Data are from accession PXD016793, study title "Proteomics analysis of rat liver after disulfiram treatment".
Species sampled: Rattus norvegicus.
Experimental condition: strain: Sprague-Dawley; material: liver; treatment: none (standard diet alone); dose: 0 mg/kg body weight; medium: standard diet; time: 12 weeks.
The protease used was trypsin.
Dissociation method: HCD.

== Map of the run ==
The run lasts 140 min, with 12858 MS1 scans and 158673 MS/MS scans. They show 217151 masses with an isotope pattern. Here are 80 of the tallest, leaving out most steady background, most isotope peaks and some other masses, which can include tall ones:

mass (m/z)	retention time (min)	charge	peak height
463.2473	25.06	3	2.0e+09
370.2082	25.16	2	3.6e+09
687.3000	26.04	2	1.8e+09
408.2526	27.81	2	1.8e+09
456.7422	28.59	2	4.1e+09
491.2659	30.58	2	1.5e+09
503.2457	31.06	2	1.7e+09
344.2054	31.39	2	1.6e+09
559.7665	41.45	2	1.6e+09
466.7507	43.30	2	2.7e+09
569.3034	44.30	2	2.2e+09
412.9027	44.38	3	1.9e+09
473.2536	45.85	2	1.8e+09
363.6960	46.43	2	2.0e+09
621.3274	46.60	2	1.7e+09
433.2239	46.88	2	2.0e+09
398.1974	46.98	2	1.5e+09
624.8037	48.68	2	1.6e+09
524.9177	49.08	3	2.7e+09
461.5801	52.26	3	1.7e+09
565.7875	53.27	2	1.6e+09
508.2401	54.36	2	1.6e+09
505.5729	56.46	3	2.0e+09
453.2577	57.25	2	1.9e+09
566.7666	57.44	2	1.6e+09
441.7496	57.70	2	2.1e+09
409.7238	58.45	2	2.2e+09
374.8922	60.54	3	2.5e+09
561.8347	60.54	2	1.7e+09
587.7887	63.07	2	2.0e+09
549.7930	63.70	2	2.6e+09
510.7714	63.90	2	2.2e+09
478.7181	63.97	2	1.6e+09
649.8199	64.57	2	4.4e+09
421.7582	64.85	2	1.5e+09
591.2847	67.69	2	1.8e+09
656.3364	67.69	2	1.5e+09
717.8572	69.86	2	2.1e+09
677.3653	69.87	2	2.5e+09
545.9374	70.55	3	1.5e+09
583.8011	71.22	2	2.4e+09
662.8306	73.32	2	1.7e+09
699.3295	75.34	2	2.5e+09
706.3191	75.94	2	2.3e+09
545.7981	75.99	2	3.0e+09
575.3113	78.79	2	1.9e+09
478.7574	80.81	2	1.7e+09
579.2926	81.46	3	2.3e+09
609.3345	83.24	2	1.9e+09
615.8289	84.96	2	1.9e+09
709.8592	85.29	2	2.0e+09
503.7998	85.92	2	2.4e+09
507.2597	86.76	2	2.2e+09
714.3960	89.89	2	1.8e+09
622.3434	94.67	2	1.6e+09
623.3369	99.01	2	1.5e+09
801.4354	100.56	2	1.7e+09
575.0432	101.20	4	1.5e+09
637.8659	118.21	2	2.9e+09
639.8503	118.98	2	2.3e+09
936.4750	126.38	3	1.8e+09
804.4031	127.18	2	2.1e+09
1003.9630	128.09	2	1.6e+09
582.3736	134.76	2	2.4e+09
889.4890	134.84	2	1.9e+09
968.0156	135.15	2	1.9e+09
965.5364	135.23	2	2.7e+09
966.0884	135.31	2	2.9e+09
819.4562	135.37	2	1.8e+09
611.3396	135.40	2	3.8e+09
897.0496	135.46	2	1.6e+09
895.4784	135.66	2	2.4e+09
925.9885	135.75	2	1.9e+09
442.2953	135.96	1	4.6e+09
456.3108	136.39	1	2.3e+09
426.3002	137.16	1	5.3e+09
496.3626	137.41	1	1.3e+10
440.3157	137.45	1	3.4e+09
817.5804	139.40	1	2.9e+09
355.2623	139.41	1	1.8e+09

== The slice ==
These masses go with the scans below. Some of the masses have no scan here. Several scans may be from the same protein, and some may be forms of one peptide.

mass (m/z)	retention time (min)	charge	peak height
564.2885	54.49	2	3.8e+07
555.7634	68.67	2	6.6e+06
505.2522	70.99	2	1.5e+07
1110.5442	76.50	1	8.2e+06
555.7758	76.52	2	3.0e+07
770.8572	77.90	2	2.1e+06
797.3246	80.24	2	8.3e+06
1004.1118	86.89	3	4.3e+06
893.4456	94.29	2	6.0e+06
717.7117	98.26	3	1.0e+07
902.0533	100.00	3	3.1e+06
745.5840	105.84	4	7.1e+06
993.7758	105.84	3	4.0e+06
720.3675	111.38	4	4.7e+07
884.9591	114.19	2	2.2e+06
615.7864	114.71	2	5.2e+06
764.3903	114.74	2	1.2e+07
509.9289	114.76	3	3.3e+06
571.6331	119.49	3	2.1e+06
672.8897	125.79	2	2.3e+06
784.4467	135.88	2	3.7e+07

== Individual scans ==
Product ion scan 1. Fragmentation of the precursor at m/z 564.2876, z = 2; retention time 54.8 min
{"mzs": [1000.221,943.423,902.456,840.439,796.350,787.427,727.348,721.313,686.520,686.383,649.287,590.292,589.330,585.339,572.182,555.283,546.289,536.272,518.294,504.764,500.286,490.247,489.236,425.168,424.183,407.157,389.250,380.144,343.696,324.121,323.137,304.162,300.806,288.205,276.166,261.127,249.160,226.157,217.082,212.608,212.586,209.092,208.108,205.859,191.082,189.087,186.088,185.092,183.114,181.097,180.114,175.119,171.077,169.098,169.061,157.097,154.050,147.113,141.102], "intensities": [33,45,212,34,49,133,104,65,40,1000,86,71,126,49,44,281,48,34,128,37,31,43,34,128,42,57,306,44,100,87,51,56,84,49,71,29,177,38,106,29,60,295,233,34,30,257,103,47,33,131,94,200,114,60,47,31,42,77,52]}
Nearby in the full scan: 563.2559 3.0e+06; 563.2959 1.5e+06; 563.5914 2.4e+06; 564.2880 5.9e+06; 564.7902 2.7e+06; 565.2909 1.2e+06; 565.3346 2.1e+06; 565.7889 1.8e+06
Peptide call: QPDTPAELRT (0.99)
Annotated peaks: 141.102 -> PA-CO internal | 169.098 -> PA internal | 189.087 -> DT-CO internal | 208.108 -> b2-H2O | 209.092 -> b2-NH3 | 217.082 -> DT internal | 276.166 -> y2 | 323.137 -> b3-H2O | 324.121 -> b3-NH3 | 343.696 -> y6++ | 389.250 -> y3 | 424.183 -> b4-H2O | 425.168 -> b4-NH3 | 500.286 -> y4-H2O | 504.764 -> b9++ | 518.294 -> y4 | 555.283 -> precursor-H2O++ | 589.330 -> y5 | 686.383 -> y6 | 721.313 -> b7-H2O | 787.427 -> y7 | 902.456 -> y8

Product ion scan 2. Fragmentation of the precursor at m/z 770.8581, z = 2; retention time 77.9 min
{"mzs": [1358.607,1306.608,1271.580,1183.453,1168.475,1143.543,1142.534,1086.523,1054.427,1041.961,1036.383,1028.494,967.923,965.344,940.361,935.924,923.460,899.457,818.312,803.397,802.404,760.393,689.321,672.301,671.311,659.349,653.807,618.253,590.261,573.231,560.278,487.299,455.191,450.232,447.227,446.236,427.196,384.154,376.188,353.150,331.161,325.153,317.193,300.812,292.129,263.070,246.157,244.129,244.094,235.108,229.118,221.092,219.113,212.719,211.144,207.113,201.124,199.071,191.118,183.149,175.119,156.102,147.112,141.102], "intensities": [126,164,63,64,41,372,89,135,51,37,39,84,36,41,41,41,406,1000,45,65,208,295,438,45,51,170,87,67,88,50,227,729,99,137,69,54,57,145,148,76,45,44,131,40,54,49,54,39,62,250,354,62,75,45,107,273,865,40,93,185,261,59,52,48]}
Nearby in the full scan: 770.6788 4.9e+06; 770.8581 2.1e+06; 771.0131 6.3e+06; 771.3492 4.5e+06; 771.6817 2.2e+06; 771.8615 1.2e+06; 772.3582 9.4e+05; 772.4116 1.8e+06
Peptide call: YAYGYYTGDPSKR (0.99)
Annotated peaks: 175.119 -> y1 | 207.113 -> a2 | 221.092 -> YG internal | 235.108 -> b2 | 292.129 -> AYG internal | 384.154 -> YGY internal | 427.196 -> a4 | 455.191 -> b4 | 487.299 -> y4 | 590.261 -> a5 | 618.253 -> b5 | 653.807 -> y11++ | 659.349 -> y6 | 689.321 -> y12++ | 760.393 -> y7 | 923.460 -> y8 | 1086.523 -> y9 | 1143.543 -> y10 | 1306.608 -> y11

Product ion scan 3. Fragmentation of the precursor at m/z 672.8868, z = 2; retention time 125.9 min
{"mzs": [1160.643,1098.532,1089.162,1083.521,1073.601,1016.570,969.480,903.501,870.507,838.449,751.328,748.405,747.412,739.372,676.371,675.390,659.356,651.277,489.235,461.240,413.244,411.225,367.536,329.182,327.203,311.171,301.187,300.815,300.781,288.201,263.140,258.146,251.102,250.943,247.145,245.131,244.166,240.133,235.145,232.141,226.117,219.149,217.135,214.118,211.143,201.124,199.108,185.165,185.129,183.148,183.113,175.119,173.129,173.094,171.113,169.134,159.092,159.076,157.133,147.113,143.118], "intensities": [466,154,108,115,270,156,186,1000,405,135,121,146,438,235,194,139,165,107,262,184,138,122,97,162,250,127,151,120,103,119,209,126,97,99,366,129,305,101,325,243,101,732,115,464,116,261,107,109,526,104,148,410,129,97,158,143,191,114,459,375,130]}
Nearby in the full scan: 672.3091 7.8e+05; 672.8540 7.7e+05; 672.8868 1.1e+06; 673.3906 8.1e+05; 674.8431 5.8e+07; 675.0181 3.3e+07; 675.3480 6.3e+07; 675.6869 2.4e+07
Peptide call: IASGLGVAW(diox)IIGR (0.85)
Annotated peaks: 157.133 -> a2 | 159.092 -> imm W | 175.119 -> y1 | 185.129 -> b2 | 232.141 -> y2 | 240.133 -> SGL-H2O internal | 244.166 -> a3 | 258.146 -> SGL internal | 301.187 -> a4 | 311.171 -> b4-H2O | 327.203 -> GLGV internal | 329.182 -> b4 | 659.356 -> y5-NH3 | 676.371 -> y5 | 747.412 -> y6 | 903.501 -> y8 | 1016.570 -> y9 | 1073.601 -> y10 | 1160.643 -> y11

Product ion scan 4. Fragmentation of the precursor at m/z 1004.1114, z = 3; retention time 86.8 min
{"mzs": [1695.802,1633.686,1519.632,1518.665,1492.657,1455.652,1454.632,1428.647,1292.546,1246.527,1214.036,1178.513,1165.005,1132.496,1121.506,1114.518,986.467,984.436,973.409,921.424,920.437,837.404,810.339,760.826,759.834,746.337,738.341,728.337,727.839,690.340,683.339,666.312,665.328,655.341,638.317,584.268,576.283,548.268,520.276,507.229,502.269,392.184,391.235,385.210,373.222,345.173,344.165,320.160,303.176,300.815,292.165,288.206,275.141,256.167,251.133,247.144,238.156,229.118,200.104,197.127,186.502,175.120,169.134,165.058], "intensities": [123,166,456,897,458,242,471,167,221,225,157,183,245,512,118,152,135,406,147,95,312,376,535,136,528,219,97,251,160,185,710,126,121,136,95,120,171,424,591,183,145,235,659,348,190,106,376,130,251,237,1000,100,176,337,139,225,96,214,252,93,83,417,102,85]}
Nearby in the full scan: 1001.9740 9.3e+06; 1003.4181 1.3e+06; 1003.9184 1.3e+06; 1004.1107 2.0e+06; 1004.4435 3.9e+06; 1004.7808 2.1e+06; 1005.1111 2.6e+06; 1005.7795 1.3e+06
Peptide call: YKVEYPVM(ox)YSTDPENGHM(ox)FNC(cam)IQR (0.99)
Annotated peaks: 169.134 -> PV-CO internal | 175.120 -> y1 | 197.127 -> PV internal | 229.118 -> VE internal | 275.141 -> b2-NH3 | 292.165 -> b2 | 303.176 -> y2 | 344.165 -> PVM(ox) internal | 373.222 -> b3-H2O | 391.235 -> b3 | 392.184 -> VEY internal | 502.269 -> b4-H2O | 507.229 -> YPVM(ox) internal | 520.276 -> b4 | 576.283 -> y4 | 655.341 -> a5 | 665.328 -> b5-H2O | 666.312 -> b5-NH3 | 683.339 -> b5 | 690.340 -> y5 | 759.834 -> y12++ | 837.404 -> y6 | 920.437 -> y7-CH4SO | 984.436 -> y7 | 1114.518 -> y9-CH4SO | 1121.506 -> y8 | 1178.513 -> y9 | 1292.546 -> y10 | 1492.657 -> b12 | 1518.665 -> y12 | 1633.686 -> y13

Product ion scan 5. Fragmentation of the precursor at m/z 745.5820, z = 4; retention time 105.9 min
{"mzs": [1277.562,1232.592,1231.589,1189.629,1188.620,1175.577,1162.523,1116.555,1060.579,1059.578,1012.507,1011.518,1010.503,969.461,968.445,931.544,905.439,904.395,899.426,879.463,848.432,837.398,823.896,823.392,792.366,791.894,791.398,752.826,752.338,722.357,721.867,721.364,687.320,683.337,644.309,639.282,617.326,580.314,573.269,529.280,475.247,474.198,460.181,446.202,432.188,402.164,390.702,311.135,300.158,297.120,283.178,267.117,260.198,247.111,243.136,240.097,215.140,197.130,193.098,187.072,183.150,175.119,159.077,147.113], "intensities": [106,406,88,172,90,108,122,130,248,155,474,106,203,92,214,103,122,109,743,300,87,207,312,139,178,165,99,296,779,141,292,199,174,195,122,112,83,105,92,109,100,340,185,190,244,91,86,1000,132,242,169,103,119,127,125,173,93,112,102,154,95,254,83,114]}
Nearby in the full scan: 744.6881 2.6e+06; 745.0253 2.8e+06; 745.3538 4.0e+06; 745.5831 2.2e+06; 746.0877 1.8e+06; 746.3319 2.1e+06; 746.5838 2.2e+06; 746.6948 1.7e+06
Against scan 4, the neutral mass is about 31.01 Da lighter. Shared peaks include that scan's b5, y1 and y6.
Peptide call: YKVEYPVMYSTDPEN(deam)GHMFNC(cam)IQR (0.90)
Annotated peaks: 175.119 -> y1 | 390.702 -> b6++ | 639.282 -> y10++ | 683.337 -> b5 | 752.338 -> y12++ | 837.398 -> y6 | 879.463 -> b7 | 968.445 -> y7 | 1010.503 -> b8 | 1162.523 -> y9 | 1277.562 -> y10

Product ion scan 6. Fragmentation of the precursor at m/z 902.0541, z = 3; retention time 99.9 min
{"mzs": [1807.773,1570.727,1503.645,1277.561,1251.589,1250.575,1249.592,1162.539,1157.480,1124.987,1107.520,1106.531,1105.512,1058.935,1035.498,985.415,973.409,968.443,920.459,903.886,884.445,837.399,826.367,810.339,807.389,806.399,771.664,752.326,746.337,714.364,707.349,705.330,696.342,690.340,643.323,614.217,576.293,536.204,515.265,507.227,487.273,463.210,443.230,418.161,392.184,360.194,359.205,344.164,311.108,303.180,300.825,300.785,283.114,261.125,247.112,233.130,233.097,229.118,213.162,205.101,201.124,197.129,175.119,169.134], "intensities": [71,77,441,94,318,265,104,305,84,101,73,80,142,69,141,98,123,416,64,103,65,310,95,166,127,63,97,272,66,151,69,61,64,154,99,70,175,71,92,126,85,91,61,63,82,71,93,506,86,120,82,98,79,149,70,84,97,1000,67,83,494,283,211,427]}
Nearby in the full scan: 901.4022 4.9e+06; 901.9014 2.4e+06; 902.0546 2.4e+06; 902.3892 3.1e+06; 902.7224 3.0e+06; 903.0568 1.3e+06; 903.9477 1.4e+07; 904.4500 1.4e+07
Compared with scan 5, the neutral mass is about 275.16 Da lighter. The peaks in common include scan 5's y1, y6, y7, y9, y10 and y12++.
Peptide call: VEYPVM(ox)YSTDPEN(deam)GHMFNC(cam)IQR (0.98)
Annotated peaks: 169.134 -> PV-CO internal | 175.119 -> y1 | 197.129 -> PV internal | 201.124 -> a2 | 229.118 -> b2 | 233.130 -> YP-CO internal | 247.112 -> VM(ox) internal | 261.125 -> YP internal | 283.114 -> M(ox)Y-CO internal | 303.180 -> y2 | 311.108 -> M(ox)Y internal | 344.164 -> PVM(ox) internal | 360.194 -> YPV internal | 392.184 -> b3 | 507.227 -> YPVM(ox) internal | 576.293 -> y4 | 690.340 -> y5 | 752.326 -> y12++ | 771.664 -> y19+++ | 837.399 -> y6 | 903.886 -> y15++ | 968.443 -> y7 | 985.415 -> b8 | 1058.935 -> y17++ | 1105.512 -> y8 | 1162.539 -> y9 | 1277.561 -> y10 | 1503.645 -> y12

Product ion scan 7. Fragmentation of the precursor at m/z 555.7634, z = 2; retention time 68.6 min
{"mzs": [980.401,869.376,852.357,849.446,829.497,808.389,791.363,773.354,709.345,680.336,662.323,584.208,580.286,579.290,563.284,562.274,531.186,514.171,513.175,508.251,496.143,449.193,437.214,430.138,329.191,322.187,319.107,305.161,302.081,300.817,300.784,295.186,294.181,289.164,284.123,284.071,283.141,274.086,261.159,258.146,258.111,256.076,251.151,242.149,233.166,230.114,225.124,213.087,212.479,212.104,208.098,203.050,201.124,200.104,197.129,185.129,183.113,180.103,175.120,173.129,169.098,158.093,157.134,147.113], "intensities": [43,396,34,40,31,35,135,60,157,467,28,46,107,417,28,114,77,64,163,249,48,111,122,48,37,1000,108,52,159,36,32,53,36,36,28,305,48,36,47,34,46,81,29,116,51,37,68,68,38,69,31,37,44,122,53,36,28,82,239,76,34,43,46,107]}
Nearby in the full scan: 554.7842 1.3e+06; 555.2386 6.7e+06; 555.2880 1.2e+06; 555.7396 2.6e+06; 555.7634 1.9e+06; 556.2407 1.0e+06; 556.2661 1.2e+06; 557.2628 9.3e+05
Peptide call: LQC(cam)FLC(cam)NR (0.99)
Annotated peaks: 158.093 -> y1-NH3 | 175.120 -> y1 | 225.124 -> b2-NH3 | 242.149 -> b2 | 289.164 -> y2 | 449.193 -> y3 | 562.274 -> y4 | 662.323 -> b5 | 709.345 -> y5 | 852.357 -> y6-NH3 | 869.376 -> y6 | 980.401 -> y7-NH3

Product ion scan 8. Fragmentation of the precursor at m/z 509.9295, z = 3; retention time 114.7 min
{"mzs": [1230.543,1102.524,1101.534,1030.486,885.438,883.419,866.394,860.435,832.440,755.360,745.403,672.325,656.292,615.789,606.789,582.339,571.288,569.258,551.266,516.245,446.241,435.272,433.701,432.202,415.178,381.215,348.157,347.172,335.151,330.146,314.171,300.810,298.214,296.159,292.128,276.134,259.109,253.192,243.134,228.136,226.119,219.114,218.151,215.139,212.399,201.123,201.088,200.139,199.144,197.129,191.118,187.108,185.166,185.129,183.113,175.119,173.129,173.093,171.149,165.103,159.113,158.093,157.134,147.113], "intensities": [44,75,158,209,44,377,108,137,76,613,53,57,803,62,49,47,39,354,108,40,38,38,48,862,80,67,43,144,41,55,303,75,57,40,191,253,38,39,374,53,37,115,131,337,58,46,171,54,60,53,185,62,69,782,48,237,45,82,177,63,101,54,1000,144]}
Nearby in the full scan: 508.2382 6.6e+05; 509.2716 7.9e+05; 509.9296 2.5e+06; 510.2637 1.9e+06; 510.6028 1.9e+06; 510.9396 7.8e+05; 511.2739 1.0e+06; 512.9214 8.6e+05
Peptide call: LALEAFQVSHPC(cam)R (0.99)
Annotated peaks: 157.134 -> a2 | 158.093 -> y1-NH3 | 159.113 -> VS-CO internal | 173.093 -> EA-CO internal | 175.119 -> y1 | 185.129 -> b2 | 187.108 -> VS internal | 191.118 -> AF-CO internal | 200.139 -> QV-CO internal | 201.088 -> EA internal | 215.139 -> LE-CO internal | 219.114 -> AF internal | 228.136 -> QV internal | 243.134 -> LE internal | 276.134 -> FQ internal | 296.159 -> ALE-H2O internal | 298.214 -> b3 | 314.171 -> ALE internal | 330.146 -> EAF-H2O internal | 335.151 -> y2 | 347.172 -> AFQ internal | 348.157 -> EAF internal | 415.178 -> y3-NH3 | 432.202 -> y3 | 433.701 -> y7-NH3++ | 446.241 -> AFQV internal | 551.266 -> y9++ | 569.258 -> y4 | 606.789 -> y10-H2O++ | 615.789 -> y10++ | 656.292 -> y5 | 672.325 -> y11++ | 755.360 -> y6 | 866.394 -> y7-NH3 | 883.419 -> y7 | 1030.486 -> y8 | 1101.534 -> y9

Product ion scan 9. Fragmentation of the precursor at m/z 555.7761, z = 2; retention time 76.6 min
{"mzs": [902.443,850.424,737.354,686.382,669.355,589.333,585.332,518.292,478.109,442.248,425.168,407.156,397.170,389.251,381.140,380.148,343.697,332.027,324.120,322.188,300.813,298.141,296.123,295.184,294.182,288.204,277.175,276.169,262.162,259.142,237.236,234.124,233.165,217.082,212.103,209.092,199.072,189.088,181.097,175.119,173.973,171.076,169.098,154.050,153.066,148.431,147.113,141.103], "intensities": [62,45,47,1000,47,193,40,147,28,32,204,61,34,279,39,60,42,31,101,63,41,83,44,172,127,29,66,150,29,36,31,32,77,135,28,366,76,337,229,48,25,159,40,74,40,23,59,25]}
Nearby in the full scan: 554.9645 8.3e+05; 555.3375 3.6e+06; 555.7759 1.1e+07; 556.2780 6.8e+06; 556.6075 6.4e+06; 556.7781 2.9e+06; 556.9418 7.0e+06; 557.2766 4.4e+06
Compared with scan 1, this peptide measures about 17.02 Da lighter. Shared peaks include scan 1's y2, y3, y4, y5, y6 and y6++.
Peptide call: (pyro)-QPDTPAELRT (0.99)
Annotated peaks: 141.103 -> PA-CO internal | 169.098 -> PA internal | 181.097 -> a2 | 189.088 -> DT-CO internal | 199.072 -> DT-H2O internal | 209.092 -> b2 | 217.082 -> DT internal | 259.142 -> y2-NH3 | 276.169 -> y2 | 296.123 -> a3 | 298.141 -> PAE internal | 324.120 -> b3 | 343.697 -> y6++ | 389.251 -> y3 | 397.170 -> a4 | 407.156 -> b4-H2O | 425.168 -> b4 | 518.292 -> y4 | 589.333 -> y5 | 669.355 -> y6-NH3 | 686.382 -> y6

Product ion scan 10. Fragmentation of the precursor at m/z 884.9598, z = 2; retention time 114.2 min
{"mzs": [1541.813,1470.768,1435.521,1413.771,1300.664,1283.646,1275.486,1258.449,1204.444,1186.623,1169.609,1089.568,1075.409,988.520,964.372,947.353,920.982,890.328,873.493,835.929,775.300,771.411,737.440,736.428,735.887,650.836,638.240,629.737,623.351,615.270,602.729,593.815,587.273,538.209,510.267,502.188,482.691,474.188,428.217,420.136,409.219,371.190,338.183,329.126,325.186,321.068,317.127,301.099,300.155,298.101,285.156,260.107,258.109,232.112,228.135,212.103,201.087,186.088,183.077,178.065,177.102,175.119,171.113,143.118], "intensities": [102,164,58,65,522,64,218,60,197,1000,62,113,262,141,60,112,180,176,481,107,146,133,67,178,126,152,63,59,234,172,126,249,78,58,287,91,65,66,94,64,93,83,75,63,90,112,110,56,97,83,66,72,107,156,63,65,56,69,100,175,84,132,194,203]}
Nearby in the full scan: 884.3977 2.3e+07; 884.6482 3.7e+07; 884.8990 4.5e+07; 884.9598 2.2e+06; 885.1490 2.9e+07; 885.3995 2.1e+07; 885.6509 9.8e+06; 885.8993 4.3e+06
Peptide call: ALLALEAFQVSH(cam)PC(cam)R (0.25) or (cam)-ALLALEAFQVSHPC(cam)R (0.10)
Annotated peaks for the first candidate: 175.119 -> y1

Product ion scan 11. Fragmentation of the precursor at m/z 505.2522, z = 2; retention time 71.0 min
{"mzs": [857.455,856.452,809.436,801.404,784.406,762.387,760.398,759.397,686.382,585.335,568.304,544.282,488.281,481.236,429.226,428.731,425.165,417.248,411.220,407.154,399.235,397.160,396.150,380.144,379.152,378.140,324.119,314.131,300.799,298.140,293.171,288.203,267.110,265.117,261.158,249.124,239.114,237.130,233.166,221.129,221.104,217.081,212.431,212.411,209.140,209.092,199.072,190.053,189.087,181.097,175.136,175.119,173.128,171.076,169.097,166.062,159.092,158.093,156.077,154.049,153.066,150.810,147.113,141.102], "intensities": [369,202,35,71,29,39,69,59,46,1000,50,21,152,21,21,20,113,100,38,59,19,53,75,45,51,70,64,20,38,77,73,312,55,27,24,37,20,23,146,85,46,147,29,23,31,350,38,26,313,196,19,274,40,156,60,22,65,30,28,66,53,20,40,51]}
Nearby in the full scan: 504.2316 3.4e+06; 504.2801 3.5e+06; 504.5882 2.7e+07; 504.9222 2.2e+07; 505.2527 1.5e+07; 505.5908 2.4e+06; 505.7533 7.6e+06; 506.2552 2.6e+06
Against scan 9, this peptide measures about 101.05 Da lighter. Shared peaks include that scan's b2, b3 and b4. Shifted by that mass: that scan's y2 to 175.119 (y1 here), y3 to 288.203 (y2 here), y4 to 417.248 (y3 here), y5 to 488.281 (y4 here), y6 to 585.335 (y5 here).
Peptide call: (pyro)-QPDTPAELR (0.99)
Annotated peaks: 141.102 -> PA-CO internal | 158.093 -> y1-NH3 | 169.097 -> PA internal | 175.119 -> y1 | 181.097 -> a2 | 189.087 -> DT-CO internal | 199.072 -> DT-H2O internal | 209.092 -> b2 | 217.081 -> DT internal | 288.203 -> y2 | 293.171 -> y5++ | 298.140 -> PAE internal | 324.119 -> b3 | 399.235 -> y3-H2O | 407.154 -> b4-H2O | 411.220 -> PAEL internal | 417.248 -> y3 | 425.165 -> b4 | 488.281 -> y4 | 568.304 -> y5-NH3 | 585.335 -> y5 | 686.382 -> y6 | 801.404 -> y7

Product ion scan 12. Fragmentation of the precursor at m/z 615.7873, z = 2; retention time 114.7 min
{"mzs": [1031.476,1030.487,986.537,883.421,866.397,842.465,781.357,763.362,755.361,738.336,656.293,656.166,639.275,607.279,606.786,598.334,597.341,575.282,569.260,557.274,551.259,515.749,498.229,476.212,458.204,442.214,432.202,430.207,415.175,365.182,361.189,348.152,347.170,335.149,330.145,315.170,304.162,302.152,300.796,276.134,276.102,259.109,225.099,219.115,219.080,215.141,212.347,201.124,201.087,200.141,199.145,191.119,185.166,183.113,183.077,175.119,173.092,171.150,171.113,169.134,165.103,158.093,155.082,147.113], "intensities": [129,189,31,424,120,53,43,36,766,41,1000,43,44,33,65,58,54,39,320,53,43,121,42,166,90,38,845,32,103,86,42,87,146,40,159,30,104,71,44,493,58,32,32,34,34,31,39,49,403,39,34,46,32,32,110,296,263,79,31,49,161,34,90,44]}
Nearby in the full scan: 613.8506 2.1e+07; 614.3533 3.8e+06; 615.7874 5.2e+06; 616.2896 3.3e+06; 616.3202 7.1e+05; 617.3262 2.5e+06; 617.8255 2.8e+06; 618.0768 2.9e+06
Compared with scan 8, the neutral mass is about 297.21 Da lighter. The peaks in common include that scan's y1, y2, y3, y4, y5, y6, y7 and y8.
Peptide call: EAFQVSHPC(cam)R (0.99)
Annotated peaks: 158.093 -> y1-NH3 | 173.092 -> a2 | 175.119 -> y1 | 183.077 -> b2-H2O | 191.119 -> AF-CO internal | 201.087 -> b2 | 219.115 -> AF internal | 225.099 -> SH internal | 276.134 -> FQ internal | 330.145 -> b3-H2O | 335.149 -> y2 | 347.170 -> AFQ internal | 348.152 -> b3 | 415.175 -> y3-NH3 | 432.202 -> y3 | 442.214 -> y7++ | 458.204 -> b4-H2O | 476.212 -> b4 | 515.749 -> y8++ | 557.274 -> b5-H2O | 569.260 -> y4 | 575.282 -> b5 | 606.786 -> precursor-H2O++ | 607.279 -> precursor-NH3++ | 656.293 -> y5 | 738.336 -> y6-NH3 | 755.361 -> y6 | 781.357 -> b7-H2O | 866.397 -> y7-NH3 | 883.421 -> y7 | 1030.487 -> y8

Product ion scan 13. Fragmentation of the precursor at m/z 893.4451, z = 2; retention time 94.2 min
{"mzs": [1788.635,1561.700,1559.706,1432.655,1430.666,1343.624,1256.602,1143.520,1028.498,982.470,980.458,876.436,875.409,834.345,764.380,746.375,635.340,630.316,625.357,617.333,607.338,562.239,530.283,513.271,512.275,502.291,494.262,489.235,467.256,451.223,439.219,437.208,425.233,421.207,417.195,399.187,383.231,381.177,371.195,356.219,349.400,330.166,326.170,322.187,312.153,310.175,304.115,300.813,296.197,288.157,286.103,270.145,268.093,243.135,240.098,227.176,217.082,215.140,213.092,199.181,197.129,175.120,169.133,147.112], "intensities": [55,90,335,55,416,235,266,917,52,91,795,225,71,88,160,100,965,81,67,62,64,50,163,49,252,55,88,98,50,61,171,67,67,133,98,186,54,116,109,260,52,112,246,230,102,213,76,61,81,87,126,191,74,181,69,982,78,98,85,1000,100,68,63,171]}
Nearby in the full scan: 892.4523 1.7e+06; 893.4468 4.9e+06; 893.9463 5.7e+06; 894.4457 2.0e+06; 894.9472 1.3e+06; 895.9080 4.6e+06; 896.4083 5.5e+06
Peptide call: ILESSLYSEEPVEYK (0.99)
Annotated peaks: 147.112 -> y1 | 169.133 -> PV-CO internal | 197.129 -> PV internal | 199.181 -> a2 | 215.140 -> LE-CO internal | 217.082 -> ES internal | 227.176 -> b2 | 243.135 -> LE internal | 270.145 -> SSL-H2O internal | 286.103 -> ESS-H2O internal | 288.157 -> SSL internal | 304.115 -> ESS internal | 310.175 -> y2 | 312.153 -> LES-H2O internal | 326.170 -> EPV internal | 330.166 -> LES internal | 356.219 -> b3 | 417.195 -> LESS internal | 421.207 -> y3-H2O | 425.233 -> b4-H2O | 439.219 -> y3 | 489.235 -> PVEY internal | 512.275 -> b5-H2O | 530.283 -> b5 | 617.333 -> y5-H2O | 625.357 -> b6-H2O | 635.340 -> y5 | 746.375 -> y6-H2O | 764.380 -> y6 | 875.409 -> y7-H2O | 980.458 -> y8 | 1143.520 -> y9 | 1256.602 -> y10 | 1343.624 -> y11 | 1430.666 -> y12 | 1559.706 -> y13

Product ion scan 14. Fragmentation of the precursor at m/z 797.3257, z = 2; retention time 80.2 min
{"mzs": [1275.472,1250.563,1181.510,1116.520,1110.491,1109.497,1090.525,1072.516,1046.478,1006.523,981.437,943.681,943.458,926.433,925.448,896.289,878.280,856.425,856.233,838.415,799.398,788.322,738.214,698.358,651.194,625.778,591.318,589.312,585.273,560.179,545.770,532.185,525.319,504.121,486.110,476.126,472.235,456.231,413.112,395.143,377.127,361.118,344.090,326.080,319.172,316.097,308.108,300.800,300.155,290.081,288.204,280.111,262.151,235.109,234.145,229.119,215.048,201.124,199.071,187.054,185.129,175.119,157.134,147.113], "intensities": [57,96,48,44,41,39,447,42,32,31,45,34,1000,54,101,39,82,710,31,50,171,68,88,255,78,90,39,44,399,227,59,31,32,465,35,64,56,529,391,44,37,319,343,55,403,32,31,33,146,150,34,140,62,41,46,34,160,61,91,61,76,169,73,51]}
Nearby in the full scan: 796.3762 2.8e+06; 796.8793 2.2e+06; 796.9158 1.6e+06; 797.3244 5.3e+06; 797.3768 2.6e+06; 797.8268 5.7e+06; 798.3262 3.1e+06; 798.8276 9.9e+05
Peptide call: C(pyrocam)AEC(cam)FSGTIEHGSR (0.75)
Annotated peaks: 175.119 -> y1 | 187.054 -> a2 | 215.048 -> b2 | 235.109 -> FS internal | 262.151 -> y2 | 280.111 -> C(cam)F-CO internal | 290.081 -> EC(cam) internal | 308.108 -> C(cam)F internal | 316.097 -> a3 | 319.172 -> y3 | 326.080 -> b3-H2O | 344.090 -> b3 | 361.118 -> AEC(cam) internal | 456.231 -> y4 | 472.235 -> y9++ | 476.126 -> a4 | 486.110 -> b4-H2O | 504.121 -> b4 | 545.770 -> y10++ | 585.273 -> y5 | 625.778 -> y11++ | 651.194 -> b5 | 698.358 -> y6 | 738.214 -> b6 | 788.322 -> precursor-H2O++ | 799.398 -> y7 | 838.415 -> y8-H2O | 856.425 -> y8 | 878.280 -> b8-H2O | 896.289 -> b8 | 925.448 -> y9-H2O | 926.433 -> y9-NH3 | 943.458 -> y9 | 1072.516 -> y10-H2O | 1090.525 -> y10 | 1250.563 -> y11 | 1275.472 -> b11

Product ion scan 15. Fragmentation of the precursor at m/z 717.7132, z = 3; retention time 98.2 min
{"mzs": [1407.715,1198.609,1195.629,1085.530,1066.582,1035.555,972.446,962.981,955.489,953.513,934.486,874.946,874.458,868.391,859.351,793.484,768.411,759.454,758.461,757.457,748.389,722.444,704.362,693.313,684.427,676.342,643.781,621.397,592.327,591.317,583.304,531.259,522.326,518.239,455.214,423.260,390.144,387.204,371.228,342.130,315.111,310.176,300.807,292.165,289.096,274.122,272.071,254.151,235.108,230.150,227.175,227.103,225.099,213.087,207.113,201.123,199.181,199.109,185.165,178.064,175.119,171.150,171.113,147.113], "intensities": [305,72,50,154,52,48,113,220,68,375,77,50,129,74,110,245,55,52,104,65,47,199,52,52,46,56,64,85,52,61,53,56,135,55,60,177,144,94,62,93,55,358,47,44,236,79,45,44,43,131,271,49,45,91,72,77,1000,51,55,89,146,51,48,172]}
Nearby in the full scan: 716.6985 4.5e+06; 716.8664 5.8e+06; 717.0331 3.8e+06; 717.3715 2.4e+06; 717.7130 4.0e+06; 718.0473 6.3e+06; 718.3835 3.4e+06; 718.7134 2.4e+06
Peptide call: LIC(cam)QTKPDEIC(cam)ATVVIYK (0.99)
Annotated peaks: 147.113 -> y1 | 199.181 -> a2 | 201.123 -> TV internal | 213.087 -> PD internal | 227.175 -> b2 | 230.150 -> TK internal | 274.122 -> IC(cam) internal | 289.096 -> C(cam)Q internal | 292.165 -> y2-H2O | 310.176 -> y2 | 342.130 -> PDE internal | 371.228 -> ATVV internal | 387.204 -> b3 | 390.144 -> C(cam)QT internal | 423.260 -> y3 | 455.214 -> PDEI internal | 518.239 -> C(cam)QTK internal | 522.326 -> y4 | 621.397 -> y5 | 704.362 -> y12++ | 722.444 -> y6 | 768.411 -> y13++ | 793.484 -> y7 | 953.513 -> y8 | 962.981 -> y16++ | 1085.530 -> b9 | 1195.629 -> y10 | 1198.609 -> b10 | 1407.715 -> y12

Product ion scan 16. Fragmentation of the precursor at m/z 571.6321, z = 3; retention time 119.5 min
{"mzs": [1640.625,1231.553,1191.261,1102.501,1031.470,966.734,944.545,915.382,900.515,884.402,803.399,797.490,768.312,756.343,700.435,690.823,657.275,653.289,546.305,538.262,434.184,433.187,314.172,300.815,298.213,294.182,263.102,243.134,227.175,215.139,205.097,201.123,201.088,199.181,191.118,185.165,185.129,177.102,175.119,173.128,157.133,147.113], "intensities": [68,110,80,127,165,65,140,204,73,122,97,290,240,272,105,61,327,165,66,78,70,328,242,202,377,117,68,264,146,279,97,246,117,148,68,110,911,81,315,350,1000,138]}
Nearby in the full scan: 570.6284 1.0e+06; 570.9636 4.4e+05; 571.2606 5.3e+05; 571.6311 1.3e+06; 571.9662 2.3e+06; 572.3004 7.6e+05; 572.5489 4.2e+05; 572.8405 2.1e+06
Peptide call: ALLALEAFQVSHPC(cam)R(cit) (0.35)
Annotated peaks: 157.133 -> a2 | 185.129 -> b2 | 199.181 -> LL-CO internal | 201.088 -> EA internal | 215.139 -> LE-CO internal | 227.175 -> LL internal | 243.134 -> LE internal | 298.213 -> b3 | 314.172 -> ALE internal | 433.187 -> y3 | 434.184 -> y7-NH3++ | 657.275 -> y5 | 756.343 -> y6 | 884.402 -> y7 | 1031.470 -> y8 | 1102.501 -> y9 | 1231.553 -> y10

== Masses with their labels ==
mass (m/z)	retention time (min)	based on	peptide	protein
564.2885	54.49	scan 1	QPDTPAELRT	Gstz1
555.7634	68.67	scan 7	LQC(cam)FLC(cam)NR	UPAR/Ly6 domain-containing protein (A0ABK0LEM8)
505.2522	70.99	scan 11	(pyro)-QPDTPAELR	Gstz1
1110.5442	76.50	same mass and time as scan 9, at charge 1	(pyro)-QPDTPAELRT	Gstz1
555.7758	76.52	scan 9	(pyro)-QPDTPAELRT	Gstz1
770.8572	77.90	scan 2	YAYGYYTGDPSKR	Mgst3
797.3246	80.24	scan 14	C(pyrocam)AEC(cam)FSGTIEHGSR (uncertain)	UPAR/Ly6 domain-containing protein (A0ABK0LEM8), if the peptide is right
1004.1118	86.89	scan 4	YKVEYPVM(ox)YSTDPENGHM(ox)FNC(cam)IQR	Mgst3
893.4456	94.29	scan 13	ILESSLYSEEPVEYK	Itga5
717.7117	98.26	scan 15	LIC(cam)QTKPDEIC(cam)ATVVIYK	UPAR/Ly6 domain-containing protein (A0ABK0LEM8)
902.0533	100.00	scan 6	VEYPVM(ox)YSTDPEN(deam)GHMFNC(cam)IQR	Mgst3
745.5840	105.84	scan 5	YKVEYPVMYSTDPEN(deam)GHMFNC(cam)IQR	Mgst3
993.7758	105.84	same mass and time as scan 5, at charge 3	YKVEYPVMYSTDPEN(deam)GHMFNC(cam)IQR	Mgst3
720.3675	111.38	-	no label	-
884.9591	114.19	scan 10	ALLALEAFQVSH(cam)PC(cam)R (only a guess)	Gstz1, if the peptide is right
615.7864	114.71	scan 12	EAFQVSHPC(cam)R	Gstz1
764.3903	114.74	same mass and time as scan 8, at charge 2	LALEAFQVSHPC(cam)R	Gstz1
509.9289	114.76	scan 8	LALEAFQVSHPC(cam)R	Gstz1
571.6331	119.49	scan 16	ALLALEAFQVSHPC(cam)R(cit) (only a guess)	Gstz1, if the peptide is right
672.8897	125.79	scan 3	IASGLGVAW(diox)IIGR	Mgst3
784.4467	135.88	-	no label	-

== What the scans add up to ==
- Scans 1, 8, 9, 11 and 12: 4 peptides of Maleylacetoacetate isomerase (Gstz1, P57113). These scans cover residues 194-216 of its 216 residues. Scans 10 and 16 may belong here too.
- Scans 2, 3, 4, 5 and 6: 4 peptides of Microsomal glutathione S-transferase 3 (Mgst3, D4ADS4). These scans cover residues 105-128, 154-166 and 169-181 of its 221 residues.
- Scans 7 and 15: 2 peptides of UPAR/Ly6 domain-containing protein (Gm9513, A0ABK0LEM8). These scans cover residues 22-29 and 41-58 of its 100 residues. Scan 14 may belong here too.